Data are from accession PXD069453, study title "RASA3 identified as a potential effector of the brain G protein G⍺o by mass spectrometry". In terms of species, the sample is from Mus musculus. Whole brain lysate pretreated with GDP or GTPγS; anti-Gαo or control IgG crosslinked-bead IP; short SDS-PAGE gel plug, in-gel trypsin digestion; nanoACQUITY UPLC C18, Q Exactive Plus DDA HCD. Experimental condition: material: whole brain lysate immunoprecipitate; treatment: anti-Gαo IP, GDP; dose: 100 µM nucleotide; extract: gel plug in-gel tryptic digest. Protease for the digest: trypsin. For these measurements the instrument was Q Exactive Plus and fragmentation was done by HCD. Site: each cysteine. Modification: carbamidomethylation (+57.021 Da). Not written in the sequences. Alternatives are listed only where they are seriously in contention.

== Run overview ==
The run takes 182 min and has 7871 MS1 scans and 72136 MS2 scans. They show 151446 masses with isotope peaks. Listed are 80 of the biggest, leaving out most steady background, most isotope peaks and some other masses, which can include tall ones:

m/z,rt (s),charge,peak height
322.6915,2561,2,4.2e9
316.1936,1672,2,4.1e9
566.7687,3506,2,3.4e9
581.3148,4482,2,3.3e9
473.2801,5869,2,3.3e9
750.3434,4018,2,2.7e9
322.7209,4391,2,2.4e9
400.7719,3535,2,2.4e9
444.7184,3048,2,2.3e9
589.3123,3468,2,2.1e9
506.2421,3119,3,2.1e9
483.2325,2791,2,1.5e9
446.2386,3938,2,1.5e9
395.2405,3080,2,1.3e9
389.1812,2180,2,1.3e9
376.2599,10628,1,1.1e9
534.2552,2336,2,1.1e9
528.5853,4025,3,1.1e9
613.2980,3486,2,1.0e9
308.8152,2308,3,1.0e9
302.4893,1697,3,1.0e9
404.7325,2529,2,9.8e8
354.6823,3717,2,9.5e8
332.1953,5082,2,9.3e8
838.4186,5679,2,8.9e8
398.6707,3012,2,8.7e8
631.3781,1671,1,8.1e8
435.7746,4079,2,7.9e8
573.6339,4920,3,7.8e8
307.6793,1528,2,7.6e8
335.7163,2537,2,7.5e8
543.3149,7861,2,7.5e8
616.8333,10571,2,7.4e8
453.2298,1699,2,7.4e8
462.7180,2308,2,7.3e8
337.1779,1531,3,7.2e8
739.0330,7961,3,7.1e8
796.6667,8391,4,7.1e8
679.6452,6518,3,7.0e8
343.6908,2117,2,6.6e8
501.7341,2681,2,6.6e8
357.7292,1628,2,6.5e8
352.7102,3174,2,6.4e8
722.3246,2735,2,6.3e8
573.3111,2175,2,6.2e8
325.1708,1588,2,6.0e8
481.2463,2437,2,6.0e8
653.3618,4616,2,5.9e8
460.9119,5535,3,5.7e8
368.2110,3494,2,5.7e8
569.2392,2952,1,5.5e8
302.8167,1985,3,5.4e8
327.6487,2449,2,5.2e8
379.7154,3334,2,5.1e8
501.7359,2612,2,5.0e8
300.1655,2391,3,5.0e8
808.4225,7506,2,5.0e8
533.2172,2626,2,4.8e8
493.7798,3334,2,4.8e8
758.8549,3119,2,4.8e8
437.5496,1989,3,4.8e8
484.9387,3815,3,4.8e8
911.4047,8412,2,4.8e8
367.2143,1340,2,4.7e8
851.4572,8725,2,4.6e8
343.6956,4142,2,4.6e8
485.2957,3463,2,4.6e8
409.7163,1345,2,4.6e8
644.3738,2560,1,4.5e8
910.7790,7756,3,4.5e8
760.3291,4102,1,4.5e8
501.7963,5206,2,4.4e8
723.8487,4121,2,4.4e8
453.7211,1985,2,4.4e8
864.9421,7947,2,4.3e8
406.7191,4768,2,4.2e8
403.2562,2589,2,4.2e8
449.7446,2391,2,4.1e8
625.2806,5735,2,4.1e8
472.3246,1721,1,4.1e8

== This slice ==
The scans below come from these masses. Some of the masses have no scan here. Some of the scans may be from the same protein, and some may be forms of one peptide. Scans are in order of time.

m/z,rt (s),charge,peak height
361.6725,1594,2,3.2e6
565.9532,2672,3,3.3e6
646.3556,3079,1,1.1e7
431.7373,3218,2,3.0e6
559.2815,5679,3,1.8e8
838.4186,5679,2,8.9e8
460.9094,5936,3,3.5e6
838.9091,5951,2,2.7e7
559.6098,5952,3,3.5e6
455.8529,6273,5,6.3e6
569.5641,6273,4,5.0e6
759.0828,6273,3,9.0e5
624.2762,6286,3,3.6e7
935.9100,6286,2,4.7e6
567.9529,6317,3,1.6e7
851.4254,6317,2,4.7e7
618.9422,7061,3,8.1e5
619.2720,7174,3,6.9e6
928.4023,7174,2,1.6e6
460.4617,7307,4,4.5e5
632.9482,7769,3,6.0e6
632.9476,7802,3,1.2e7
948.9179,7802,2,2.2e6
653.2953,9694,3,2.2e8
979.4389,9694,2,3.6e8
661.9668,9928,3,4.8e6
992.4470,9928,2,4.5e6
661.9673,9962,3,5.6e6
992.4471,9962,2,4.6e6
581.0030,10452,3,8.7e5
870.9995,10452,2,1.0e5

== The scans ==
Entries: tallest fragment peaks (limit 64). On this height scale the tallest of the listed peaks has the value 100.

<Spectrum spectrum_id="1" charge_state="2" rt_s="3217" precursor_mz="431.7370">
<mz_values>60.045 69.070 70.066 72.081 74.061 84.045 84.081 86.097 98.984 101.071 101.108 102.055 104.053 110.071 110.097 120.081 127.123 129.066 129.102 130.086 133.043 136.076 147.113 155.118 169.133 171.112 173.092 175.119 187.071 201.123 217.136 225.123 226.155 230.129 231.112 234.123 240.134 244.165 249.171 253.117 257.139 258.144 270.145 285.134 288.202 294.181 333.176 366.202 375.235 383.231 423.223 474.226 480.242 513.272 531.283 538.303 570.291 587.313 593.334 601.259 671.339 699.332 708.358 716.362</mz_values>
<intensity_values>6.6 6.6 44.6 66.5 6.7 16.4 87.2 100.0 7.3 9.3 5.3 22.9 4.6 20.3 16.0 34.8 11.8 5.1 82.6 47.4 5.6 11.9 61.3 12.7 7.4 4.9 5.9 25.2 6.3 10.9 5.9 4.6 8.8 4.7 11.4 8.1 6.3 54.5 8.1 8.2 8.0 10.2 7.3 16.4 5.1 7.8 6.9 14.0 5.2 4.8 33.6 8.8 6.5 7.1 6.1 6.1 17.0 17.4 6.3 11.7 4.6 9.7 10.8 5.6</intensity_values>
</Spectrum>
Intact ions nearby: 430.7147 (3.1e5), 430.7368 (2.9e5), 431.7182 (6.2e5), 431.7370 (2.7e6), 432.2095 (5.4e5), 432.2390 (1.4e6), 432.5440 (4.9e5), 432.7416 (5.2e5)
Ions assigned: 147.113 = y1 +K, 333.176 = y3 +GE, 480.242 = y4 +F, 593.334 = y5 +L, 708.358 = y6 +D, 155.118 = b1 +[+26.0157]-K, 270.145 = b2 +D, 383.231 = b3 +L, 587.313 = b5 +FG, 716.362 = b6 +E, 129.102 = y1-H2O, 130.086 = y1-NH3, 258.144 = y2-H2O, 253.117 = b2-NH3, 366.202 = b3-NH3, 513.272 = b4-NH3, 257.139 = b4-NH3++, 570.291 = b5-NH3, 699.332 = b6-NH3, 127.123 = a1, 423.223 = precursor-NH3++, 84.045 = E-H2O immonium, 84.081 = K-NH3 immonium, 86.097 = L/I immonium, 101.108 = K immonium, 102.055 = E immonium, 120.081 = F immonium
Best match: [+26.0157]-KDLFGEK (prob. 90%)
Protein: Guanine nucleotide-binding protein G(o) subunit alpha (Gnao1, P18872)

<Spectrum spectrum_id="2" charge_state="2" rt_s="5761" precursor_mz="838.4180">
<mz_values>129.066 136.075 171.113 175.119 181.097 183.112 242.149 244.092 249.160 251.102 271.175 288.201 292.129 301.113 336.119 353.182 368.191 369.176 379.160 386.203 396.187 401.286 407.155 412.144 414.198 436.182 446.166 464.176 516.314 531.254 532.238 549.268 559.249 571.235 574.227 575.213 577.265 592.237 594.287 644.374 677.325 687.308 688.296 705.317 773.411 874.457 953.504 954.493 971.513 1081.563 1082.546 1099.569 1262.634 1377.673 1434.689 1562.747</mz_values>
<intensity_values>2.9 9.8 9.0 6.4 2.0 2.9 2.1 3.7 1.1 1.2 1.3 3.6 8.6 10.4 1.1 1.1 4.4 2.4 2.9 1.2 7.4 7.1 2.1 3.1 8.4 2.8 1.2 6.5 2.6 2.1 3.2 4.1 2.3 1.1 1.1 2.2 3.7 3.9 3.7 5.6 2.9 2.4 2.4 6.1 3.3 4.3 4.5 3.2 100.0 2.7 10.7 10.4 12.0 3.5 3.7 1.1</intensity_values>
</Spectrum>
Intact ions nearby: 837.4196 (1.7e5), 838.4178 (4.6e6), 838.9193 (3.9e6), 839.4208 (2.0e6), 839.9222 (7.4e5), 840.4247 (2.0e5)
Ions assigned: 175.119 = y1 +R, 288.201 = y2 +L, 401.286 = y3 +I, 516.314 = y4 +D, 644.374 = y5 +Q, 773.411 = y6 +E, 874.457 = y7 +T, 971.513 = y8 +P, 1099.569 = y9 +Q, 1262.634 = y10 +Y, 1377.673 = y11 +D, 1434.689 = y12 +G, 1562.747 = y14 +GA, 171.113 = b2 +IG, 242.149 = b3 +A, 414.198 = b5 +GD, 577.265 = b6 +Y, 705.317 = b7 +Q, 271.175 = y2-NH3, 953.504 = y8-H2O, 954.493 = y8-NH3, 1081.563 = y9-H2O, 1082.546 = y9-NH3, 396.187 = b5-H2O, 559.249 = b6-H2O, 687.308 = b7-H2O, 688.296 = b7-NH3, 386.203 = a5, 549.268 = a6, 677.325 = a7, 129.066 = internal GA, 244.092 = internal QD, 292.129 = internal YQ, 301.113 = internal GAGD, 336.119 = internal GDY, 407.155 = internal DYQ, 464.176 = internal GDYQ, 571.235 = internal PTEQD, 136.075 = Y immonium
Best match: IGAGDYQPTEQDILR (prob. 99%)
Protein: Guanine nucleotide-binding protein G(o) subunit alpha (Gnao1, P18872)

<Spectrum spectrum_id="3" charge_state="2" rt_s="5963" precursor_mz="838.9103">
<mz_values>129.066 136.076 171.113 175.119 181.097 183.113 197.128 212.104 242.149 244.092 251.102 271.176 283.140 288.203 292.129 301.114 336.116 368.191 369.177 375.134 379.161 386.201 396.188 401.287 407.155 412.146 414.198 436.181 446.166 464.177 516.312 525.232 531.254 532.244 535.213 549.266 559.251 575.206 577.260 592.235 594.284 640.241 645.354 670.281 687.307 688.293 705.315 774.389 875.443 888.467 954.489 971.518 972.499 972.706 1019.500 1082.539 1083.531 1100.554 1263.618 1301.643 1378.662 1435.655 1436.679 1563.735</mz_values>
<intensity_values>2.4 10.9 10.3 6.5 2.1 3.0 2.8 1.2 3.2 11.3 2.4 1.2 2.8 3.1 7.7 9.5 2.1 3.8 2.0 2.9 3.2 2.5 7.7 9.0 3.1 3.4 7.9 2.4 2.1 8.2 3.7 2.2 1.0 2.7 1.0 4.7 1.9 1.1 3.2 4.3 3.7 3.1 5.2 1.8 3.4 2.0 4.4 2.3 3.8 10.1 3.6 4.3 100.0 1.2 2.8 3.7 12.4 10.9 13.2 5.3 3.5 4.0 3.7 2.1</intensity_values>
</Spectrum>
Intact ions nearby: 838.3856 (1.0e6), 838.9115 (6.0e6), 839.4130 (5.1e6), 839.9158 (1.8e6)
Against scan 2, this peptide measures about 0.98 Da heavier. Shared peaks include that scan's b3, b5, b6, b7, y1, y2, y3 and y4. Moved by the same mass: scan 2's y5 to 645.354, y6 to 774.389, y7 to 875.443, y8 to 972.499, y9 to 1100.554.
Ions assigned: 175.119 = y1 +R, 288.203 = y2 +L, 401.287 = y3 +I, 516.312 = y4 +D, 645.354 = y5 +Q[+0.9840], 774.389 = y6 +E, 875.443 = y7 +T, 972.499 = y8 +P, 1100.554 = y9 +Q, 1263.618 = y10 +Y, 1435.655 = y12 +GD, 1563.735 = y14 +GA, 171.113 = b2 +IG, 242.149 = b3 +A, 414.198 = b5 +GD, 577.260 = b6 +Y, 705.315 = b7 +Q, 271.176 = y2-NH3, 954.489 = y8-H2O, 1082.539 = y9-H2O, 1083.531 = y9-NH3, 396.188 = b5-H2O, 559.251 = b6-H2O, 687.307 = b7-H2O, 688.293 = b7-NH3, 386.201 = a5, 549.266 = a6, 129.066 = internal GA, 244.092 = internal AGD, 292.129 = internal YQ, 301.114 = internal GAGD, 336.116 = internal GDY, 407.155 = internal DYQ, 464.177 = internal GDYQ, 136.076 = Y immonium
Best match: IGAGDYQPTEQ[+0.9840]DILR (prob. 99%)
Protein: Guanine nucleotide-binding protein G(o) subunit alpha (Gnao1, P18872)

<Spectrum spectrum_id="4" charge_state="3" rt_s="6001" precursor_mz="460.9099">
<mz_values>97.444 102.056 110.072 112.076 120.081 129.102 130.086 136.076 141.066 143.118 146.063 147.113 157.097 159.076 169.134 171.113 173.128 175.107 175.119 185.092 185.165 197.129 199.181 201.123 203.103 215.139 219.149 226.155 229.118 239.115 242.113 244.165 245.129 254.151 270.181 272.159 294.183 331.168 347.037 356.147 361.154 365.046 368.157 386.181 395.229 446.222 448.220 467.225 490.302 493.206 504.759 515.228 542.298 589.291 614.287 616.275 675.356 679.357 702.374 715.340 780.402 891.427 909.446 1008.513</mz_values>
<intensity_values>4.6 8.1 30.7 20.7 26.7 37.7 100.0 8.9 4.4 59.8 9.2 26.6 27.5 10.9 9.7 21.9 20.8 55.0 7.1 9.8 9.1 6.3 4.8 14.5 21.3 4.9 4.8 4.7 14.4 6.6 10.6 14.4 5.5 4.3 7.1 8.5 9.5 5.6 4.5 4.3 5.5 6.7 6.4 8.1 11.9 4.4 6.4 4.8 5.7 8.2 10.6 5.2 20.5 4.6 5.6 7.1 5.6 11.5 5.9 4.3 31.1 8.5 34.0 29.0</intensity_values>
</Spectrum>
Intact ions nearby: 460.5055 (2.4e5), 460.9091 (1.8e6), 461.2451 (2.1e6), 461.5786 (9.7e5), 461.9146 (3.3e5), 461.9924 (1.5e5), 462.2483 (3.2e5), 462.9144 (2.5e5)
Ions assigned: 147.113 = y1 +K, 294.183 = y2 +F, 395.229 = y3 +T, 542.298 = y4 +F, 679.357 = y5 +H, 780.402 = y6 +T, 909.446 = y7 +E, 1008.513 = y8 +V, 504.759 = y8++, 203.103 = b2 +TT, 702.374 = b7, 129.102 = y1-H2O, 130.086 = y1-NH3, 891.427 = y7-H2O, 446.222 = y7-H2O++, 185.092 = b2-H2O, 242.113 = b3-H2O, 175.107 = a2, 141.066 = internal TG-H2O, 143.118 = internal GI-CO, 159.076 = internal TG, 171.113 = internal GI, 201.123 = internal VE-CO, 229.118 = internal VE, 239.115 = internal TH, 254.151 = internal TGI-H2O, 270.181 = internal GIV, 272.159 = internal TGI, 368.157 = internal ETH, 386.181 = internal THF, 467.225 = internal VETH, 515.228 = internal ETHF, 102.056 = E immonium, 110.072 = H immonium, 120.081 = F immonium
Best match: TTGIVETHFTFK (prob. 99%)
Protein: Guanine nucleotide-binding protein G(o) subunit alpha (Gnao1, P18872) (or a close relative)

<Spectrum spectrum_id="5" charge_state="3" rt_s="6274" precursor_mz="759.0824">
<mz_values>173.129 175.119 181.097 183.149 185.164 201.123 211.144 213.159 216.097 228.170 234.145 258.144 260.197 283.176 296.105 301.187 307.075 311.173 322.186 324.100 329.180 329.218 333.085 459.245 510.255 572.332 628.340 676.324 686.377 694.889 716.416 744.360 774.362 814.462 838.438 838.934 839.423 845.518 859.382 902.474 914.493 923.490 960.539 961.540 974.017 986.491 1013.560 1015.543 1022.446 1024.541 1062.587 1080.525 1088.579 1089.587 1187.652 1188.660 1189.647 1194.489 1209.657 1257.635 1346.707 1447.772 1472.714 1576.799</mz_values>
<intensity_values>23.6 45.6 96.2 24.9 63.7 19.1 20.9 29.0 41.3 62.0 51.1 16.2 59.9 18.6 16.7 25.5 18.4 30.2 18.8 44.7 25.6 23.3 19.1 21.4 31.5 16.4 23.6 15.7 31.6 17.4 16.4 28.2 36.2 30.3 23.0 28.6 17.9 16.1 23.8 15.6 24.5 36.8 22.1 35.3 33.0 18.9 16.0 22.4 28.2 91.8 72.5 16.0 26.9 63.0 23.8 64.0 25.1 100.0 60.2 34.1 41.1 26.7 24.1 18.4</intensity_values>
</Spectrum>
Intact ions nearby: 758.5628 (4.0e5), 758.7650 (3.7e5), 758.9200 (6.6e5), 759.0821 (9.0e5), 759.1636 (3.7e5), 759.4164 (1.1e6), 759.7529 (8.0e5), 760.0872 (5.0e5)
Ions assigned: 175.119 = y1 +R, 322.186 = y2 +F, 459.245 = y3 +H, 572.332 = y4 +L, 686.377 = y5 +N, 814.462 = y6 +K, 961.540 = y7 +F, 1062.587 = y8 +T, 1209.657 = y9 +F, 1346.707 = y10 +H, 1447.772 = y11 +T, 1576.799 = y12 +E, 838.438 = y13++ +V, 923.490 = y15++ +GI, 974.017 = y16++ +T, 1024.541 = y17++ +T, 1088.579 = y18++ +K, 228.170 = b2 +VK, 329.218 = b3 +T, 914.493 = y15-H2O++, 1015.543 = y17-H2O++, 211.144 = b2-NH3, 838.934 = y13++ M+1
Best match: VKTTGIVETHFTFKNLHFR (prob. 99%)
Protein: Guanine nucleotide-binding protein G(o) subunit alpha (Gnao1, P18872)

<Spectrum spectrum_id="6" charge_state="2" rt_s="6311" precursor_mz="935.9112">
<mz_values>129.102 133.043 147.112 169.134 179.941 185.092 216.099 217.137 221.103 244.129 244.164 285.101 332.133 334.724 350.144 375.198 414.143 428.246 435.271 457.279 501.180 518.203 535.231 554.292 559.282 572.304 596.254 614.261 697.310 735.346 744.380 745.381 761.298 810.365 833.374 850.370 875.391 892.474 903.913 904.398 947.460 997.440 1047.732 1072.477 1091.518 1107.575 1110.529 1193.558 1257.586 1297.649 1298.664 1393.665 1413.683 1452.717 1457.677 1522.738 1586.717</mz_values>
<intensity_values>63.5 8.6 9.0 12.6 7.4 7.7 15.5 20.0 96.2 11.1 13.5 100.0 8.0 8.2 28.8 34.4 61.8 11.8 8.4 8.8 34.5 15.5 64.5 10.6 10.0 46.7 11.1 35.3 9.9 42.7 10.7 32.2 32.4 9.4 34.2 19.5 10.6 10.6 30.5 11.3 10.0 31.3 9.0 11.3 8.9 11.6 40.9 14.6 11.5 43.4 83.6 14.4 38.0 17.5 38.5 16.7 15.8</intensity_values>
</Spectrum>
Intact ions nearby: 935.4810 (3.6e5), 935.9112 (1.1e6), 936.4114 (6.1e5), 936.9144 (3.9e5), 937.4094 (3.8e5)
Ions assigned: 147.112 = y1 +K, 375.198 = y3 +NN, 535.231 = y4 +C, 735.346 = y6 +SI, 850.370 = y7 +D, 997.440 = y8 +F, 1110.529 = y9 +L, 1457.677 = y12 +SLM[+15.9949], 1586.717 = y13 +E, 285.101 = b2 +M[+15.9949]H, 414.143 = b3 +E, 501.180 = b4 +S, 614.261 = b5 +L, 761.298 = b6 +M[+15.9949], 129.102 = y1-H2O, 244.129 = y2-NH3, 518.203 = y4-NH3, 1193.558 = y10-CH4SO, 221.103 = b2-CH4SO, 350.144 = b3-CH4SO, 596.254 = b5-H2O, 1072.477 = b9-CH4SO, 903.913 = precursor-CH4SO++, 133.043 = C(cam) immonium
Best match: M[+15.9949]HESLM[+15.9949]LFDSICNNK (prob. 99%)
Protein: Guanine nucleotide-binding protein G(o) subunit alpha (Gnao1, P18872)

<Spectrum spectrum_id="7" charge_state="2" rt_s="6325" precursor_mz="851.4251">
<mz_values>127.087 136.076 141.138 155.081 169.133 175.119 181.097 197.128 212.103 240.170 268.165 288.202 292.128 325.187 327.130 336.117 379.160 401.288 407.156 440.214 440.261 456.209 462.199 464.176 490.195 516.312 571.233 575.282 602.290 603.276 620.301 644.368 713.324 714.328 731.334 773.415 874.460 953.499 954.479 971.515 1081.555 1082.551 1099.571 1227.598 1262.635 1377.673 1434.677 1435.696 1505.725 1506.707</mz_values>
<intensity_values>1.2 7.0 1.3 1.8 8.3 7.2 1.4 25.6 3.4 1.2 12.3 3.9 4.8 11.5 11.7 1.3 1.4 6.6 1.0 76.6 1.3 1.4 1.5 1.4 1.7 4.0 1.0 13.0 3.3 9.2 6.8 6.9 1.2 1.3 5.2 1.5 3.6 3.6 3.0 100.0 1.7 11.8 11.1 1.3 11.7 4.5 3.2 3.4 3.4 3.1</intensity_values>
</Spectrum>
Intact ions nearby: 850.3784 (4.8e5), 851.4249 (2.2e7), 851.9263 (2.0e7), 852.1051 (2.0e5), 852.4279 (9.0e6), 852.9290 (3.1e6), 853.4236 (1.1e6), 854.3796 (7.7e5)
Compared with scan 2, this peptide measures about 26.01 Da heavier. Recurring here: that scan's y5, y6, y7, y8, y9, y10, y11 and y12. Moved by the same mass: that scan's b2 to 197.128, b3 to 268.165, b5 to 440.214, b6 to 603.276, b7 to 731.334.
Ions assigned: 175.119 = y1 +R, 288.202 = y2 +L, 401.288 = y3 +I, 516.312 = y4 +D, 644.368 = y5 +Q, 773.415 = y6 +E, 874.460 = y7 +T, 971.515 = y8 +P, 1099.571 = y9 +Q, 1262.635 = y10 +Y, 1377.673 = y11 +D, 1434.677 = y12 +G, 1505.725 = y13 +A, 197.128 = b2 +[+26.0157]-IG, 268.165 = b3 +A, 325.187 = b4 +G, 440.214 = b5 +D, 603.276 = b6 +Y, 731.334 = b7 +Q, 953.499 = y8-H2O, 954.479 = y8-NH3, 1081.555 = y9-H2O, 1082.551 = y9-NH3, 713.324 = b7-H2O, 169.133 = a2, 240.170 = a3, 575.282 = a6, 292.128 = internal YQ, 336.117 = internal GDY, 407.156 = internal DYQ, 456.209 = internal QPTE, 464.176 = internal GDYQ, 571.233 = internal PTEQD, 136.076 = Y immonium
Best match: [+26.0157]-IGAGDYQPTEQDILR (prob. 90%)
Protein: Guanine nucleotide-binding protein G(o) subunit alpha (Gnao1, P18872)

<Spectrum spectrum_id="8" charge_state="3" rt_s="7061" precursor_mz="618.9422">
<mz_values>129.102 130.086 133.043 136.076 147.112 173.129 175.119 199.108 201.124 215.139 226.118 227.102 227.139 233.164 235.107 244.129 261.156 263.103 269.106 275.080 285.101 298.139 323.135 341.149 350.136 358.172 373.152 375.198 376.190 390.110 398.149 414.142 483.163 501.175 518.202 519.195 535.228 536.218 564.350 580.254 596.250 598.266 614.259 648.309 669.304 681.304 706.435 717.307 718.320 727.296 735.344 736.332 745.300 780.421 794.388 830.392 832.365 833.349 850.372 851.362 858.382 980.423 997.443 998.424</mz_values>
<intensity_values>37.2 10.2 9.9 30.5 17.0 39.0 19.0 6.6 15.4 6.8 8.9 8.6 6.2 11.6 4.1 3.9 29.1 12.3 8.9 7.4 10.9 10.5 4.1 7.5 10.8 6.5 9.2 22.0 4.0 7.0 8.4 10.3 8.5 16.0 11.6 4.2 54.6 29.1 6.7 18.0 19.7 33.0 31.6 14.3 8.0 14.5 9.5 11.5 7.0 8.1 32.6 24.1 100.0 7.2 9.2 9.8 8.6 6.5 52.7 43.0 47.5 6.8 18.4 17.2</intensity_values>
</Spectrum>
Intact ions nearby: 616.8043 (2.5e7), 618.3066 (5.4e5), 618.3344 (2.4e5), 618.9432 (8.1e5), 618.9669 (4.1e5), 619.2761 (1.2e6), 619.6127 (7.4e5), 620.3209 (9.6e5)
Compared with scan 6, this peptide measures about 16.00 Da lighter. The peaks in common include scan 6's b4, b5, y1, y3, y4, y6, y7 and y8. Shifted by that mass: that scan's b6 to 745.300.
Ions assigned: 147.112 = y1 +K, 261.156 = y2 +N, 375.198 = y3 +N, 535.228 = y4 +C, 648.309 = y5 +I, 735.344 = y6 +S, 850.372 = y7 +D, 997.443 = y8 +F, 285.101 = b2 +M[+15.9949]H, 414.142 = b3 +E, 501.175 = b4 +S, 614.259 = b5 +L, 745.300 = b6 +M, 373.152 = b6++, 858.382 = b7 +L, 129.102 = y1-H2O, 130.086 = y1-NH3, 244.129 = y2-NH3, 358.172 = y3-NH3, 518.202 = y4-NH3, 718.320 = y6-NH3, 832.365 = y7-H2O, 833.349 = y7-NH3, 483.163 = b4-H2O, 596.250 = b5-H2O, 681.304 = b6-CH4SO, 794.388 = b7-CH4SO, 717.307 = a6, 830.392 = a7, 173.129 = internal SL-CO, 201.124 = internal SL, 235.107 = internal FD-CO, 263.103 = internal FD, 275.080 = internal CN, 350.136 = internal FDS, 133.043 = C(cam) immonium
Best match: M[+15.9949]HESLMLFDSICNNK (prob. 99%)
Protein: Guanine nucleotide-binding protein G(o) subunit alpha (Gnao1, P18872)

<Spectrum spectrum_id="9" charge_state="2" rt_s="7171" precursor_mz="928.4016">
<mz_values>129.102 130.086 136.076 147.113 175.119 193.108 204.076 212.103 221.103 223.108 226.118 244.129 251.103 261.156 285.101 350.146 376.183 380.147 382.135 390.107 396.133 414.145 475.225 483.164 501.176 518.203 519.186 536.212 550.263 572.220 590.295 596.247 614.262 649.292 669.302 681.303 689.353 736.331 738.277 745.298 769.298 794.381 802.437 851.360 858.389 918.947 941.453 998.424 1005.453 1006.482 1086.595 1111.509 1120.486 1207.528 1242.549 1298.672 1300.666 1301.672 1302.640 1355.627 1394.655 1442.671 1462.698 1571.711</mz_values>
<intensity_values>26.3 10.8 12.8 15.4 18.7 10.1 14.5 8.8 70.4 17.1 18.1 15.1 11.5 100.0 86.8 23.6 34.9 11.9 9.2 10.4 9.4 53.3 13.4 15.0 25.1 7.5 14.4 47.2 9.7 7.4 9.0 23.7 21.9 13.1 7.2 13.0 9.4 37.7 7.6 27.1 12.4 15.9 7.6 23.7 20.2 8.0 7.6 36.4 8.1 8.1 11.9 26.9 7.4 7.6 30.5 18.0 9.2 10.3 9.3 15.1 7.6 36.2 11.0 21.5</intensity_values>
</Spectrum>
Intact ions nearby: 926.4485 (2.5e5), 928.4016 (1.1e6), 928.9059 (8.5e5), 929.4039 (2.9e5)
Against scan 8, this peptide measures about 0.98 Da heavier. The peaks in common include scan 8's b2, b3, b4, b5, b6, b7, y1 and y2. Shifted by that mass: scan 8's y3 to 376.183, y4 to 536.212, y5 to 649.292, y6 to 736.331, y7 to 851.360.
Ions assigned: 147.113 = y1 +K, 261.156 = y2 +N, 376.183 = y3 +N[+0.9840], 536.212 = y4 +C, 649.292 = y5 +I, 736.331 = y6 +S, 851.360 = y7 +D, 998.424 = y8 +F, 1111.509 = y9 +L, 1242.549 = y10 +M, 1355.627 = y11 +L, 1442.671 = y12 +S, 1571.711 = y13 +E, 285.101 = b2 +M[+15.9949]H, 414.145 = b3 +E, 501.176 = b4 +S, 614.262 = b5 +L, 745.298 = b6 +M, 858.389 = b7 +L, 1005.453 = b8 +F, 1120.486 = b9 +D, 129.102 = y1-H2O, 130.086 = y1-NH3, 244.129 = y2-NH3, 518.203 = y4-H2O, 519.186 = y4-NH3, 221.103 = b2-CH4SO, 350.146 = b3-CH4SO, 396.133 = b3-H2O, 483.164 = b4-H2O, 550.263 = b5-CH4SO, 596.247 = b5-H2O, 681.303 = b6-CH4SO, 794.381 = b7-CH4SO, 941.453 = b8-CH4SO, 390.107 = internal CN[+0.9840]N
Best match: M[+15.9949]HESLMLFDSICN[+0.9840]NK (prob. 95%)
Protein: Guanine nucleotide-binding protein G(o) subunit alpha (Gnao1, P18872)

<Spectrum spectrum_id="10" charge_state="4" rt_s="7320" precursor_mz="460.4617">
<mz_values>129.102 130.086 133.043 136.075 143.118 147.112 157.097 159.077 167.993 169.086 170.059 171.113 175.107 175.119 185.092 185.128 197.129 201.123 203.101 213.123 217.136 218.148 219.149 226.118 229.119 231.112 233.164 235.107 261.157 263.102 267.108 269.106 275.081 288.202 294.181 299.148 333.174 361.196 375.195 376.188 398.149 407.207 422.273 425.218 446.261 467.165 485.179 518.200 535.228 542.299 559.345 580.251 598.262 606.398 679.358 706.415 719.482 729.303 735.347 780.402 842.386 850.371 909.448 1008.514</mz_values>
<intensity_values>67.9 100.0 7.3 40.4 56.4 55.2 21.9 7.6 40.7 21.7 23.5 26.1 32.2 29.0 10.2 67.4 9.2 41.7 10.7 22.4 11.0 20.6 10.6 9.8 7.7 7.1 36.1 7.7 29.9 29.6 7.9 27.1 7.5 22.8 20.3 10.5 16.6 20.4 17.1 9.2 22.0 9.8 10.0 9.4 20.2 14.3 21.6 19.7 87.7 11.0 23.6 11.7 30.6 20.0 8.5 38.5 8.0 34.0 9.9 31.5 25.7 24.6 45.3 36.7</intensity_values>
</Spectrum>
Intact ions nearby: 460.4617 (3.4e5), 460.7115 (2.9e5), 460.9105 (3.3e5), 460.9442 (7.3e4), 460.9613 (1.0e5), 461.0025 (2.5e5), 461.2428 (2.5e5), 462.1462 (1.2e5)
Relative to scan 8, the neutral mass is about 15.99 Da lighter. Shared peaks include scan 8's y1, y2, y3, y4, y6 and y7. Shifted by that mass: that scan's b2 to 269.106, b3 to 398.149, b4 to 485.179, b5 to 598.262, b6 to 729.303.
Ions assigned: 147.112 = y1 +K, 261.157 = y2 +N, 375.195 = y3 +N, 535.228 = y4 +C, 735.347 = y6 +SI, 850.371 = y7 +D, 269.106 = b2 +MH, 398.149 = b3 +E, 485.179 = b4 +S, 598.262 = b5 +L, 729.303 = b6 +M, 842.386 = b7 +L, 129.102 = y1-H2O, 130.086 = y1-NH3, 518.200 = y4-NH3, 467.165 = b4-H2O, 580.251 = b5-H2O, 376.188 = internal LFD, 133.043 = C(cam) immonium
Best match: MHESLMLFDSICNNK (prob. 99%)
Protein: Guanine nucleotide-binding protein G(o) subunit alpha (Gnao1, P18872)

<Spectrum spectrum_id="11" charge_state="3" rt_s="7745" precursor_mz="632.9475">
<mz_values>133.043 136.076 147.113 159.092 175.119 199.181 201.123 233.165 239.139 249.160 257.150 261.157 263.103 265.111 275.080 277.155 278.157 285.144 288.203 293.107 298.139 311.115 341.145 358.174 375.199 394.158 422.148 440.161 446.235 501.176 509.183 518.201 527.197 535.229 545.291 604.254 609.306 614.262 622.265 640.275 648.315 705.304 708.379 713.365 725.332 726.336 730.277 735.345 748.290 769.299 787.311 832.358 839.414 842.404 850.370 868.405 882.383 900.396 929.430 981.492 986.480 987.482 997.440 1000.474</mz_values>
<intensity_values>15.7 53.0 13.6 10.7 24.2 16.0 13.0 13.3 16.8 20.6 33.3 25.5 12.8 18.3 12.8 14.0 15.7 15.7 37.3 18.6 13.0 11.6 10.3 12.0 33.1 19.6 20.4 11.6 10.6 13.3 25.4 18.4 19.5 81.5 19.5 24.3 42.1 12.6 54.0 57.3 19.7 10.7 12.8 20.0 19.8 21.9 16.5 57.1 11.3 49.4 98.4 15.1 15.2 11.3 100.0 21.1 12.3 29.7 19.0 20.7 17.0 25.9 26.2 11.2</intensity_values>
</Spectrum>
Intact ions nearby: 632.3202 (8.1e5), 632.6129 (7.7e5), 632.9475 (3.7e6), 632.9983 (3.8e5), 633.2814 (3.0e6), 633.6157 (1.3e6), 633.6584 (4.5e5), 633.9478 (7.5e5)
Compared with scan 6, the neutral mass is about 26.01 Da heavier. Recurring here: that scan's y1, y3, y4, y6, y7 and y8. Moved by the same mass: that scan's b2 to 311.115, b3 to 440.161, b4 to 527.197, b5 to 640.275, b6 to 787.311.
Ions assigned: 147.113 = y1 +K, 261.157 = y2 +N, 375.199 = y3 +N, 535.229 = y4 +C, 648.315 = y5 +I, 735.345 = y6 +S, 850.370 = y7 +D, 997.440 = y8 +F, 311.115 = b2 +[+42.0106]-MH, 440.161 = b3 +E, 527.197 = b4 +S, 640.275 = b5 +L, 787.311 = b6 +M[+15.9949], 394.158 = b6++, 900.396 = b7 +L, 358.174 = y3-NH3, 518.201 = y4-NH3, 832.358 = y7-H2O, 293.107 = b2-H2O, 422.148 = b3-H2O, 509.183 = b4-H2O, 622.265 = b5-H2O, 769.299 = b6-H2O, 882.383 = b7-H2O, 201.123 = internal SL, 263.103 = internal FD, 275.080 = internal CN, 133.043 = C(cam) immonium
Best match: [+42.0106]-MHESLM[+15.9949]LFDSICNNK (prob. 85%)
Protein: Guanine nucleotide-binding protein G(o) subunit alpha (Gnao1, P18872)

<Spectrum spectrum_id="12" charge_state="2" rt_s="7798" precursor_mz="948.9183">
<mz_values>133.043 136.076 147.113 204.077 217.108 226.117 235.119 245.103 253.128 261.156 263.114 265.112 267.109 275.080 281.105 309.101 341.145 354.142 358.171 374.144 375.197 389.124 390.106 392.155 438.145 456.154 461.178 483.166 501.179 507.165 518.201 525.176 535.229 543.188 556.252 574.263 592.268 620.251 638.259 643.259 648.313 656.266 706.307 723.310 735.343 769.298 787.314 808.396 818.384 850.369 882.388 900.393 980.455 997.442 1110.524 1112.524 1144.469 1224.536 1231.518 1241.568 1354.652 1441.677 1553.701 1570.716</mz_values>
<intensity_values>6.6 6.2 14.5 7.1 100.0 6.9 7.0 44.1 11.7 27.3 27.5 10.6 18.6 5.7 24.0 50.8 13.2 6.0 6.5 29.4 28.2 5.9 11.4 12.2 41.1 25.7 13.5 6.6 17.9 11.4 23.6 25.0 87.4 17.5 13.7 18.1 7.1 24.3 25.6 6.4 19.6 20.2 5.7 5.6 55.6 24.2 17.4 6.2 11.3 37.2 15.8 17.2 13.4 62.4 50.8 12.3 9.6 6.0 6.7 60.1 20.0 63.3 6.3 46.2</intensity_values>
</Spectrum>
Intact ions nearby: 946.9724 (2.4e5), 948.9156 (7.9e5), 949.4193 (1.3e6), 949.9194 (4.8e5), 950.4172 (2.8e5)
The same neutral mass as scan 11, in a different charge state. A modification may sit on another residue here, which would move the fragments between the two sites. The peaks in common include that scan's y1, y2, y3, y4, y5, y6, y7 and y8.
Ions assigned: 147.113 = y1 +K, 261.156 = y2 +N, 375.197 = y3 +N, 535.229 = y4 +C, 648.313 = y5 +I, 735.343 = y6 +S, 850.369 = y7 +D, 997.442 = y8 +F, 1110.524 = y9 +L, 1241.568 = y10 +M, 1354.652 = y11 +L, 1441.677 = y12 +S, 1570.716 = y13 +E, 456.154 = b3 +[+42.0106]-M[+15.9949]HE, 543.188 = b4 +S, 656.266 = b5 +L, 787.314 = b6 +M, 900.393 = b7 +L, 358.171 = y3-NH3, 518.201 = y4-NH3, 1224.536 = y10-NH3, 1553.701 = y13-NH3, 263.114 = b2-CH4SO, 309.101 = b2-H2O, 392.155 = b3-CH4SO, 438.145 = b3-H2O, 525.176 = b4-H2O, 592.268 = b5-CH4SO, 638.259 = b5-H2O, 723.310 = b6-CH4SO, 769.298 = b6-H2O, 882.388 = b7-H2O, 1144.469 = b9-H2O, 1231.518 = b10-H2O, 267.109 = internal HE, 275.080 = internal CN, 354.142 = internal HES, 389.124 = internal CNN, 133.043 = C(cam) immonium
Best match: [+42.0106]-M[+15.9949]HESLMLFDSICNNK (prob. 85%)
Protein: Guanine nucleotide-binding protein G(o) subunit alpha (Gnao1, P18872)

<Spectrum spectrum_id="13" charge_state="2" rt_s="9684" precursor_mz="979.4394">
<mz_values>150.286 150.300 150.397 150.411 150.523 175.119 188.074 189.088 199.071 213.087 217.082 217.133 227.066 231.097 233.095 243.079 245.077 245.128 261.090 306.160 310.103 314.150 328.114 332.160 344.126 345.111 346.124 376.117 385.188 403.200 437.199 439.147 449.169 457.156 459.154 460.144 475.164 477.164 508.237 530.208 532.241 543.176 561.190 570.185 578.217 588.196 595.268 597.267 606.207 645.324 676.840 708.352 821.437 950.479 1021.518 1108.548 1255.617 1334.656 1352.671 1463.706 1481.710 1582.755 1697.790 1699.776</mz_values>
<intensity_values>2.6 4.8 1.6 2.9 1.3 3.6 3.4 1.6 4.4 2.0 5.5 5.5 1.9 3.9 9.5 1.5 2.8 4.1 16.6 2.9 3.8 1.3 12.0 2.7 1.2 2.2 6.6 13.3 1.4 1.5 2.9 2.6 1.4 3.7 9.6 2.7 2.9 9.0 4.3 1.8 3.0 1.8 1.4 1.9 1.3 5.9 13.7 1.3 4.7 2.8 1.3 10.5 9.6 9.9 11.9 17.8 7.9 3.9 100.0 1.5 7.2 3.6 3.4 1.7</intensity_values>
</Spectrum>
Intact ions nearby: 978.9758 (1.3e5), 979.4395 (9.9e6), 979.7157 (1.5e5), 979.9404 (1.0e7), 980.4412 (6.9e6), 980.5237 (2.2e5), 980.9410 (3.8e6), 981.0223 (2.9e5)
Ions assigned: 175.119 = y1 +R, 306.160 = y2 +M, 437.199 = y3 +M, 508.237 = y4 +A, 595.268 = y5 +S, 708.352 = y6 +L, 821.437 = y7 +L, 950.479 = y8 +E, 1021.518 = y9 +A, 1108.548 = y10 +S, 1255.617 = y11 +F, 1352.671 = y12 +P, 676.840 = y12++, 1481.710 = y13 +E, 1582.755 = y14 +T, 1697.790 = y15 +D, 261.090 = b2 +ME, 376.117 = b3 +D, 477.164 = b4 +T, 606.207 = b5 +E, 1334.656 = y12-H2O, 1463.706 = y13-H2O, 243.079 = b2-H2O, 459.154 = b4-H2O, 588.196 = b5-H2O, 233.095 = a2, 449.169 = a4, 189.088 = internal DT-CO, 199.071 = internal DT-H2O, 213.087 = internal TE-H2O, 217.082 = internal DT, 217.133 = internal PF-CO, 227.066 = internal ED-H2O, 231.097 = internal TE, 245.077 = internal ED, 245.128 = internal PF, 314.150 = internal PFS-H2O, 328.114 = internal EDT-H2O, 332.160 = internal PFS, 346.124 = internal EDT, 403.200 = internal PFSA, 475.164 = internal EDTE, 532.241 = internal PFSAE, 645.324 = internal PFSAEL
Best match: MEDTEPFSAELLSAMMR (prob. 99%)
Protein: Guanine nucleotide-binding protein G(o) subunit alpha (Gnao1, P18872)

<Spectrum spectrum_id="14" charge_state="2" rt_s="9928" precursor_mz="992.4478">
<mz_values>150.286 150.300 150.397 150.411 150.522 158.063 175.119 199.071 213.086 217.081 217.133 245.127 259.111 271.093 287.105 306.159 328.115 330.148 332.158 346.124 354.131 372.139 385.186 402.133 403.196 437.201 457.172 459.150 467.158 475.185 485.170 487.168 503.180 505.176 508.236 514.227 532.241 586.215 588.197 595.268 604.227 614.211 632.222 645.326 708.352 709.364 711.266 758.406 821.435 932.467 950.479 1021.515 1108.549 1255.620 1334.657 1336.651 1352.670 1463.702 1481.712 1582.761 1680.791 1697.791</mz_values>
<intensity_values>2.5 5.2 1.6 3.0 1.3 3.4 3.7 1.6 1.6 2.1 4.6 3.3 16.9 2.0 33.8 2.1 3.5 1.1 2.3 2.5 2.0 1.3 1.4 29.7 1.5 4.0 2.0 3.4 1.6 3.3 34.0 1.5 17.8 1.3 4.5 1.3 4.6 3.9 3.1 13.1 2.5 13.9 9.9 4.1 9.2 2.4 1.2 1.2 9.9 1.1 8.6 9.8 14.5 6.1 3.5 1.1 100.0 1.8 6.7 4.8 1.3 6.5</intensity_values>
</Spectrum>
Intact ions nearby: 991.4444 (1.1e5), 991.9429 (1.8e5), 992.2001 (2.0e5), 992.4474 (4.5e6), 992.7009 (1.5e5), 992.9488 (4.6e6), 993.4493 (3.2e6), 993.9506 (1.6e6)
Compared with scan 13, the neutral mass is about 26.02 Da heavier. The peaks in common include scan 13's y8, y9, y10, y11, y12, y13, y14 and y15. Moved by the same mass: scan 13's b2 to 287.105, b3 to 402.133, b4 to 503.180, b5 to 632.222.
Ions assigned: 175.119 = y1 +R, 306.159 = y2 +M, 437.201 = y3 +M, 508.236 = y4 +A, 595.268 = y5 +S, 708.352 = y6 +L, 821.435 = y7 +L, 950.479 = y8 +E, 1021.515 = y9 +A, 1108.549 = y10 +S, 1255.620 = y11 +F, 1352.670 = y12 +P, 1481.712 = y13 +E, 1582.761 = y14 +T, 1697.791 = y15 +D, 158.063 = b1 +[+26.0157]-M, 287.105 = b2 +E, 402.133 = b3 +D, 503.180 = b4 +T, 632.222 = b5 +E, 932.467 = y8-H2O, 1334.657 = y12-H2O, 1463.702 = y13-H2O, 485.170 = b4-H2O, 614.211 = b5-H2O, 711.266 = b6-H2O, 259.111 = a2, 475.185 = a4, 604.227 = a5, 199.071 = internal DT-H2O, 217.081 = internal DT, 217.133 = internal PF-CO, 245.127 = internal PF, 328.115 = internal EDT-H2O, 332.158 = internal PFS, 346.124 = internal EDT, 403.196 = internal PFSA, 532.241 = internal PFSAE, 645.326 = internal PFSAEL
Best match: [+26.0157]-MEDTEPFSAELLSAMMR (prob. 90%)
Protein: Guanine nucleotide-binding protein G(o) subunit alpha (Gnao1, P18872)

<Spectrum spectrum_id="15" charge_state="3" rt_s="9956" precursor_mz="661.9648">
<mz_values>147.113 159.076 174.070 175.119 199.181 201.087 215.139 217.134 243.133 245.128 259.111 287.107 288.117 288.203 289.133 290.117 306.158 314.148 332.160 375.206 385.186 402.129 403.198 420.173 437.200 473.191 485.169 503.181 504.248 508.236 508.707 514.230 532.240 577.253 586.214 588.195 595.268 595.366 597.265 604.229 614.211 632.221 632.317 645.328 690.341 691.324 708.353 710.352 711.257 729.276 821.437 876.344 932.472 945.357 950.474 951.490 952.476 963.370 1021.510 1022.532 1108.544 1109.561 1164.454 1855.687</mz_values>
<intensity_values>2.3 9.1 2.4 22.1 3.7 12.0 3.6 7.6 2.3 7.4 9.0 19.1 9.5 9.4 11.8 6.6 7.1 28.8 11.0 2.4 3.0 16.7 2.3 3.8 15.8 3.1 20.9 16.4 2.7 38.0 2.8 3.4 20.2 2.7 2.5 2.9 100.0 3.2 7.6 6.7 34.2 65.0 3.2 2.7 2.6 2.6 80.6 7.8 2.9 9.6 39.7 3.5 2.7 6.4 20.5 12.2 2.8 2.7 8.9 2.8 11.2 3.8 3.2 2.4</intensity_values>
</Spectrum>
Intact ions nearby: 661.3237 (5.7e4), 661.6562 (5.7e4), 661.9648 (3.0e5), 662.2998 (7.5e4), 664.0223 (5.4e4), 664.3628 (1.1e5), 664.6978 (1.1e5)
Same neutral mass as scan 14, at another charge and at about the same time. Shared peaks include that scan's y3, y4, y5, y6, y7, y8, y9 and y10.
Ions assigned: 175.119 = y1 +R, 306.158 = y2 +M, 437.200 = y3 +M, 508.236 = y4 +A, 595.268 = y5 +S, 708.353 = y6 +L, 821.437 = y7 +L, 950.474 = y8 +E, 1021.510 = y9 +A, 1108.544 = y10 +S, 287.107 = b2 +[+26.0157]-ME, 402.129 = b3 +D, 503.181 = b4 +T, 632.221 = b5 +E, 729.276 = b6 +P, 876.344 = b7 +F, 963.370 = b8 +S, 289.133 = y2-NH3, 420.173 = y3-NH3, 577.253 = y5-H2O, 690.341 = y6-H2O, 691.324 = y6-NH3, 932.472 = y8-H2O, 485.169 = b4-H2O, 614.211 = b5-H2O, 711.257 = b6-H2O, 945.357 = b8-H2O, 259.111 = a2, 604.229 = a5, 159.076 = internal SA, 201.087 = internal AE, 215.139 = internal EL-CO, 217.134 = internal PF-CO, 243.133 = internal EL, 245.128 = internal PF, 288.117 = internal SAE, 290.117 = internal SAM, 314.148 = internal PFS-H2O, 332.160 = internal PFS, 403.198 = internal PFSA, 532.240 = internal PFSAE
Best match: [+26.0157]-MEDTEPFSAELLSAMMR (prob. 90%)
Protein: Guanine nucleotide-binding protein G(o) subunit alpha (Gnao1, P18872)

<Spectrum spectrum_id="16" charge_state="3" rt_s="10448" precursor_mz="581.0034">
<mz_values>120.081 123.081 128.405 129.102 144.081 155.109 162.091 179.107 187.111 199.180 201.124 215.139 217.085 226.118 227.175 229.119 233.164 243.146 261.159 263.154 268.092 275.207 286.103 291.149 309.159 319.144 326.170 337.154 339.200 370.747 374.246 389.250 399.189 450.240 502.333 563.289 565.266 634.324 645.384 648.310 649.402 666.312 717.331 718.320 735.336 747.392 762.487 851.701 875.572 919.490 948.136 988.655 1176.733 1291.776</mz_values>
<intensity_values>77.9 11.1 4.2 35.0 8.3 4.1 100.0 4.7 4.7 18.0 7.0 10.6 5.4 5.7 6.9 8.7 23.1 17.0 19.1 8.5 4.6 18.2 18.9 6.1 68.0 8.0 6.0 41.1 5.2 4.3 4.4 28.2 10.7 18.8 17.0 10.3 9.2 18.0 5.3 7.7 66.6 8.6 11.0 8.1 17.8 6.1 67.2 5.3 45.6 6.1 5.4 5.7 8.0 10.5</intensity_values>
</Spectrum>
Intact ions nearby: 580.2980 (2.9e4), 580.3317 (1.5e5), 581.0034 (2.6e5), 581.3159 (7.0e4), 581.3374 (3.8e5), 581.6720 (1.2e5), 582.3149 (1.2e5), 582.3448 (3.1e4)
Ions assigned: 275.207 = y2 +KK, 389.250 = y3 +N, 502.333 = y4 +L, 649.402 = y5 +F, 762.487 = y6 +L, 875.572 = y7 +I, 988.655 = y8 +I, 1176.733 = y10 +TS, 337.154 = b2 +[+42.0106]-FF, 450.240 = b3 +I, 565.266 = b4 +D, 666.312 = b5 +T, 129.102 = y1-H2O, 319.144 = b2-H2O, 735.336 = b6-H2O, 162.091 = a1, 309.159 = a2, 199.180 = internal II-CO, 201.124 = internal SI, 227.175 = internal II, 229.119 = internal ID, 233.164 = internal FI-CO, 243.146 = internal NK, 261.159 = internal FI, 374.246 = internal ILF, 120.081 = F immonium
Best match: [+42.0106]-FFIDTSIILFLNKK (prob. 90%)
Protein: Guanine nucleotide-binding protein G(o) subunit alpha (Gnao1, P18872)

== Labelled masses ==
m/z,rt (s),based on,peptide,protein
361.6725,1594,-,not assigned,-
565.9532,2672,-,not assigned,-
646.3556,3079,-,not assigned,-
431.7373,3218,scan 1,[+26.0157]-KDLFGEK,Gnao1
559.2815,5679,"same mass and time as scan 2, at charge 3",IGAGDYQPTEQDILR,Gnao1
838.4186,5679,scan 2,IGAGDYQPTEQDILR,Gnao1
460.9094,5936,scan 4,TTGIVETHFTFK,Gnao1 (or a close relative)
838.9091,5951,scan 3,IGAGDYQPTEQ[+0.9840]DILR,Gnao1
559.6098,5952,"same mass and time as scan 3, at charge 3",IGAGDYQPTEQ[+0.9840]DILR,Gnao1
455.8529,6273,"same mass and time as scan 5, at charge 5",VKTTGIVETHFTFKNLHFR,Gnao1
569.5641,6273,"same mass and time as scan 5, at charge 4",VKTTGIVETHFTFKNLHFR,Gnao1
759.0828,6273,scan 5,VKTTGIVETHFTFKNLHFR,Gnao1
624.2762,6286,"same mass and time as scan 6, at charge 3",M[+15.9949]HESLM[+15.9949]LFDSICNNK,Gnao1
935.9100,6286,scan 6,M[+15.9949]HESLM[+15.9949]LFDSICNNK,Gnao1
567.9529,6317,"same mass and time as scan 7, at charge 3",[+26.0157]-IGAGDYQPTEQDILR,Gnao1
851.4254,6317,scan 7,[+26.0157]-IGAGDYQPTEQDILR,Gnao1
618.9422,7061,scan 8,M[+15.9949]HESLMLFDSICNNK,Gnao1
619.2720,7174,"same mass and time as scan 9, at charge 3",M[+15.9949]HESLMLFDSICN[+0.9840]NK,Gnao1
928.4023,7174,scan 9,M[+15.9949]HESLMLFDSICN[+0.9840]NK,Gnao1
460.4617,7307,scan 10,MHESLMLFDSICNNK,Gnao1
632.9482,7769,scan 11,[+42.0106]-MHESLM[+15.9949]LFDSICNNK,Gnao1
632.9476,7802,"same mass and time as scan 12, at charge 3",[+42.0106]-M[+15.9949]HESLMLFDSICNNK,Gnao1
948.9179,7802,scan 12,[+42.0106]-M[+15.9949]HESLMLFDSICNNK,Gnao1
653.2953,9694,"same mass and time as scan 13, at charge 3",MEDTEPFSAELLSAMMR,Gnao1
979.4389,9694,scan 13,MEDTEPFSAELLSAMMR,Gnao1
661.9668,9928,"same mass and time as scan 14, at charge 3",[+26.0157]-MEDTEPFSAELLSAMMR,Gnao1
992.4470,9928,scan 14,[+26.0157]-MEDTEPFSAELLSAMMR,Gnao1
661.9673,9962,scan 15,[+26.0157]-MEDTEPFSAELLSAMMR,Gnao1
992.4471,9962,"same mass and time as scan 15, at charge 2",[+26.0157]-MEDTEPFSAELLSAMMR,Gnao1
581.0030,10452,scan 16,[+42.0106]-FFIDTSIILFLNKK,Gnao1
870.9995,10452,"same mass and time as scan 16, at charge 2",[+42.0106]-FFIDTSIILFLNKK,Gnao1

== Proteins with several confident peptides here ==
- Scans 1, 2, 3, 4, 5, 6, 7, 8, 9, 10, 11, 12, 13, 14, 15 and 16: 7 peptides of Guanine nucleotide-binding protein G(o) subunit alpha (Gnao1, P18872). These scans cover residues 114-130, 163-177, 180-198 and 244-278 of its 354 residues. 1 of the peptides could also come from a close relative.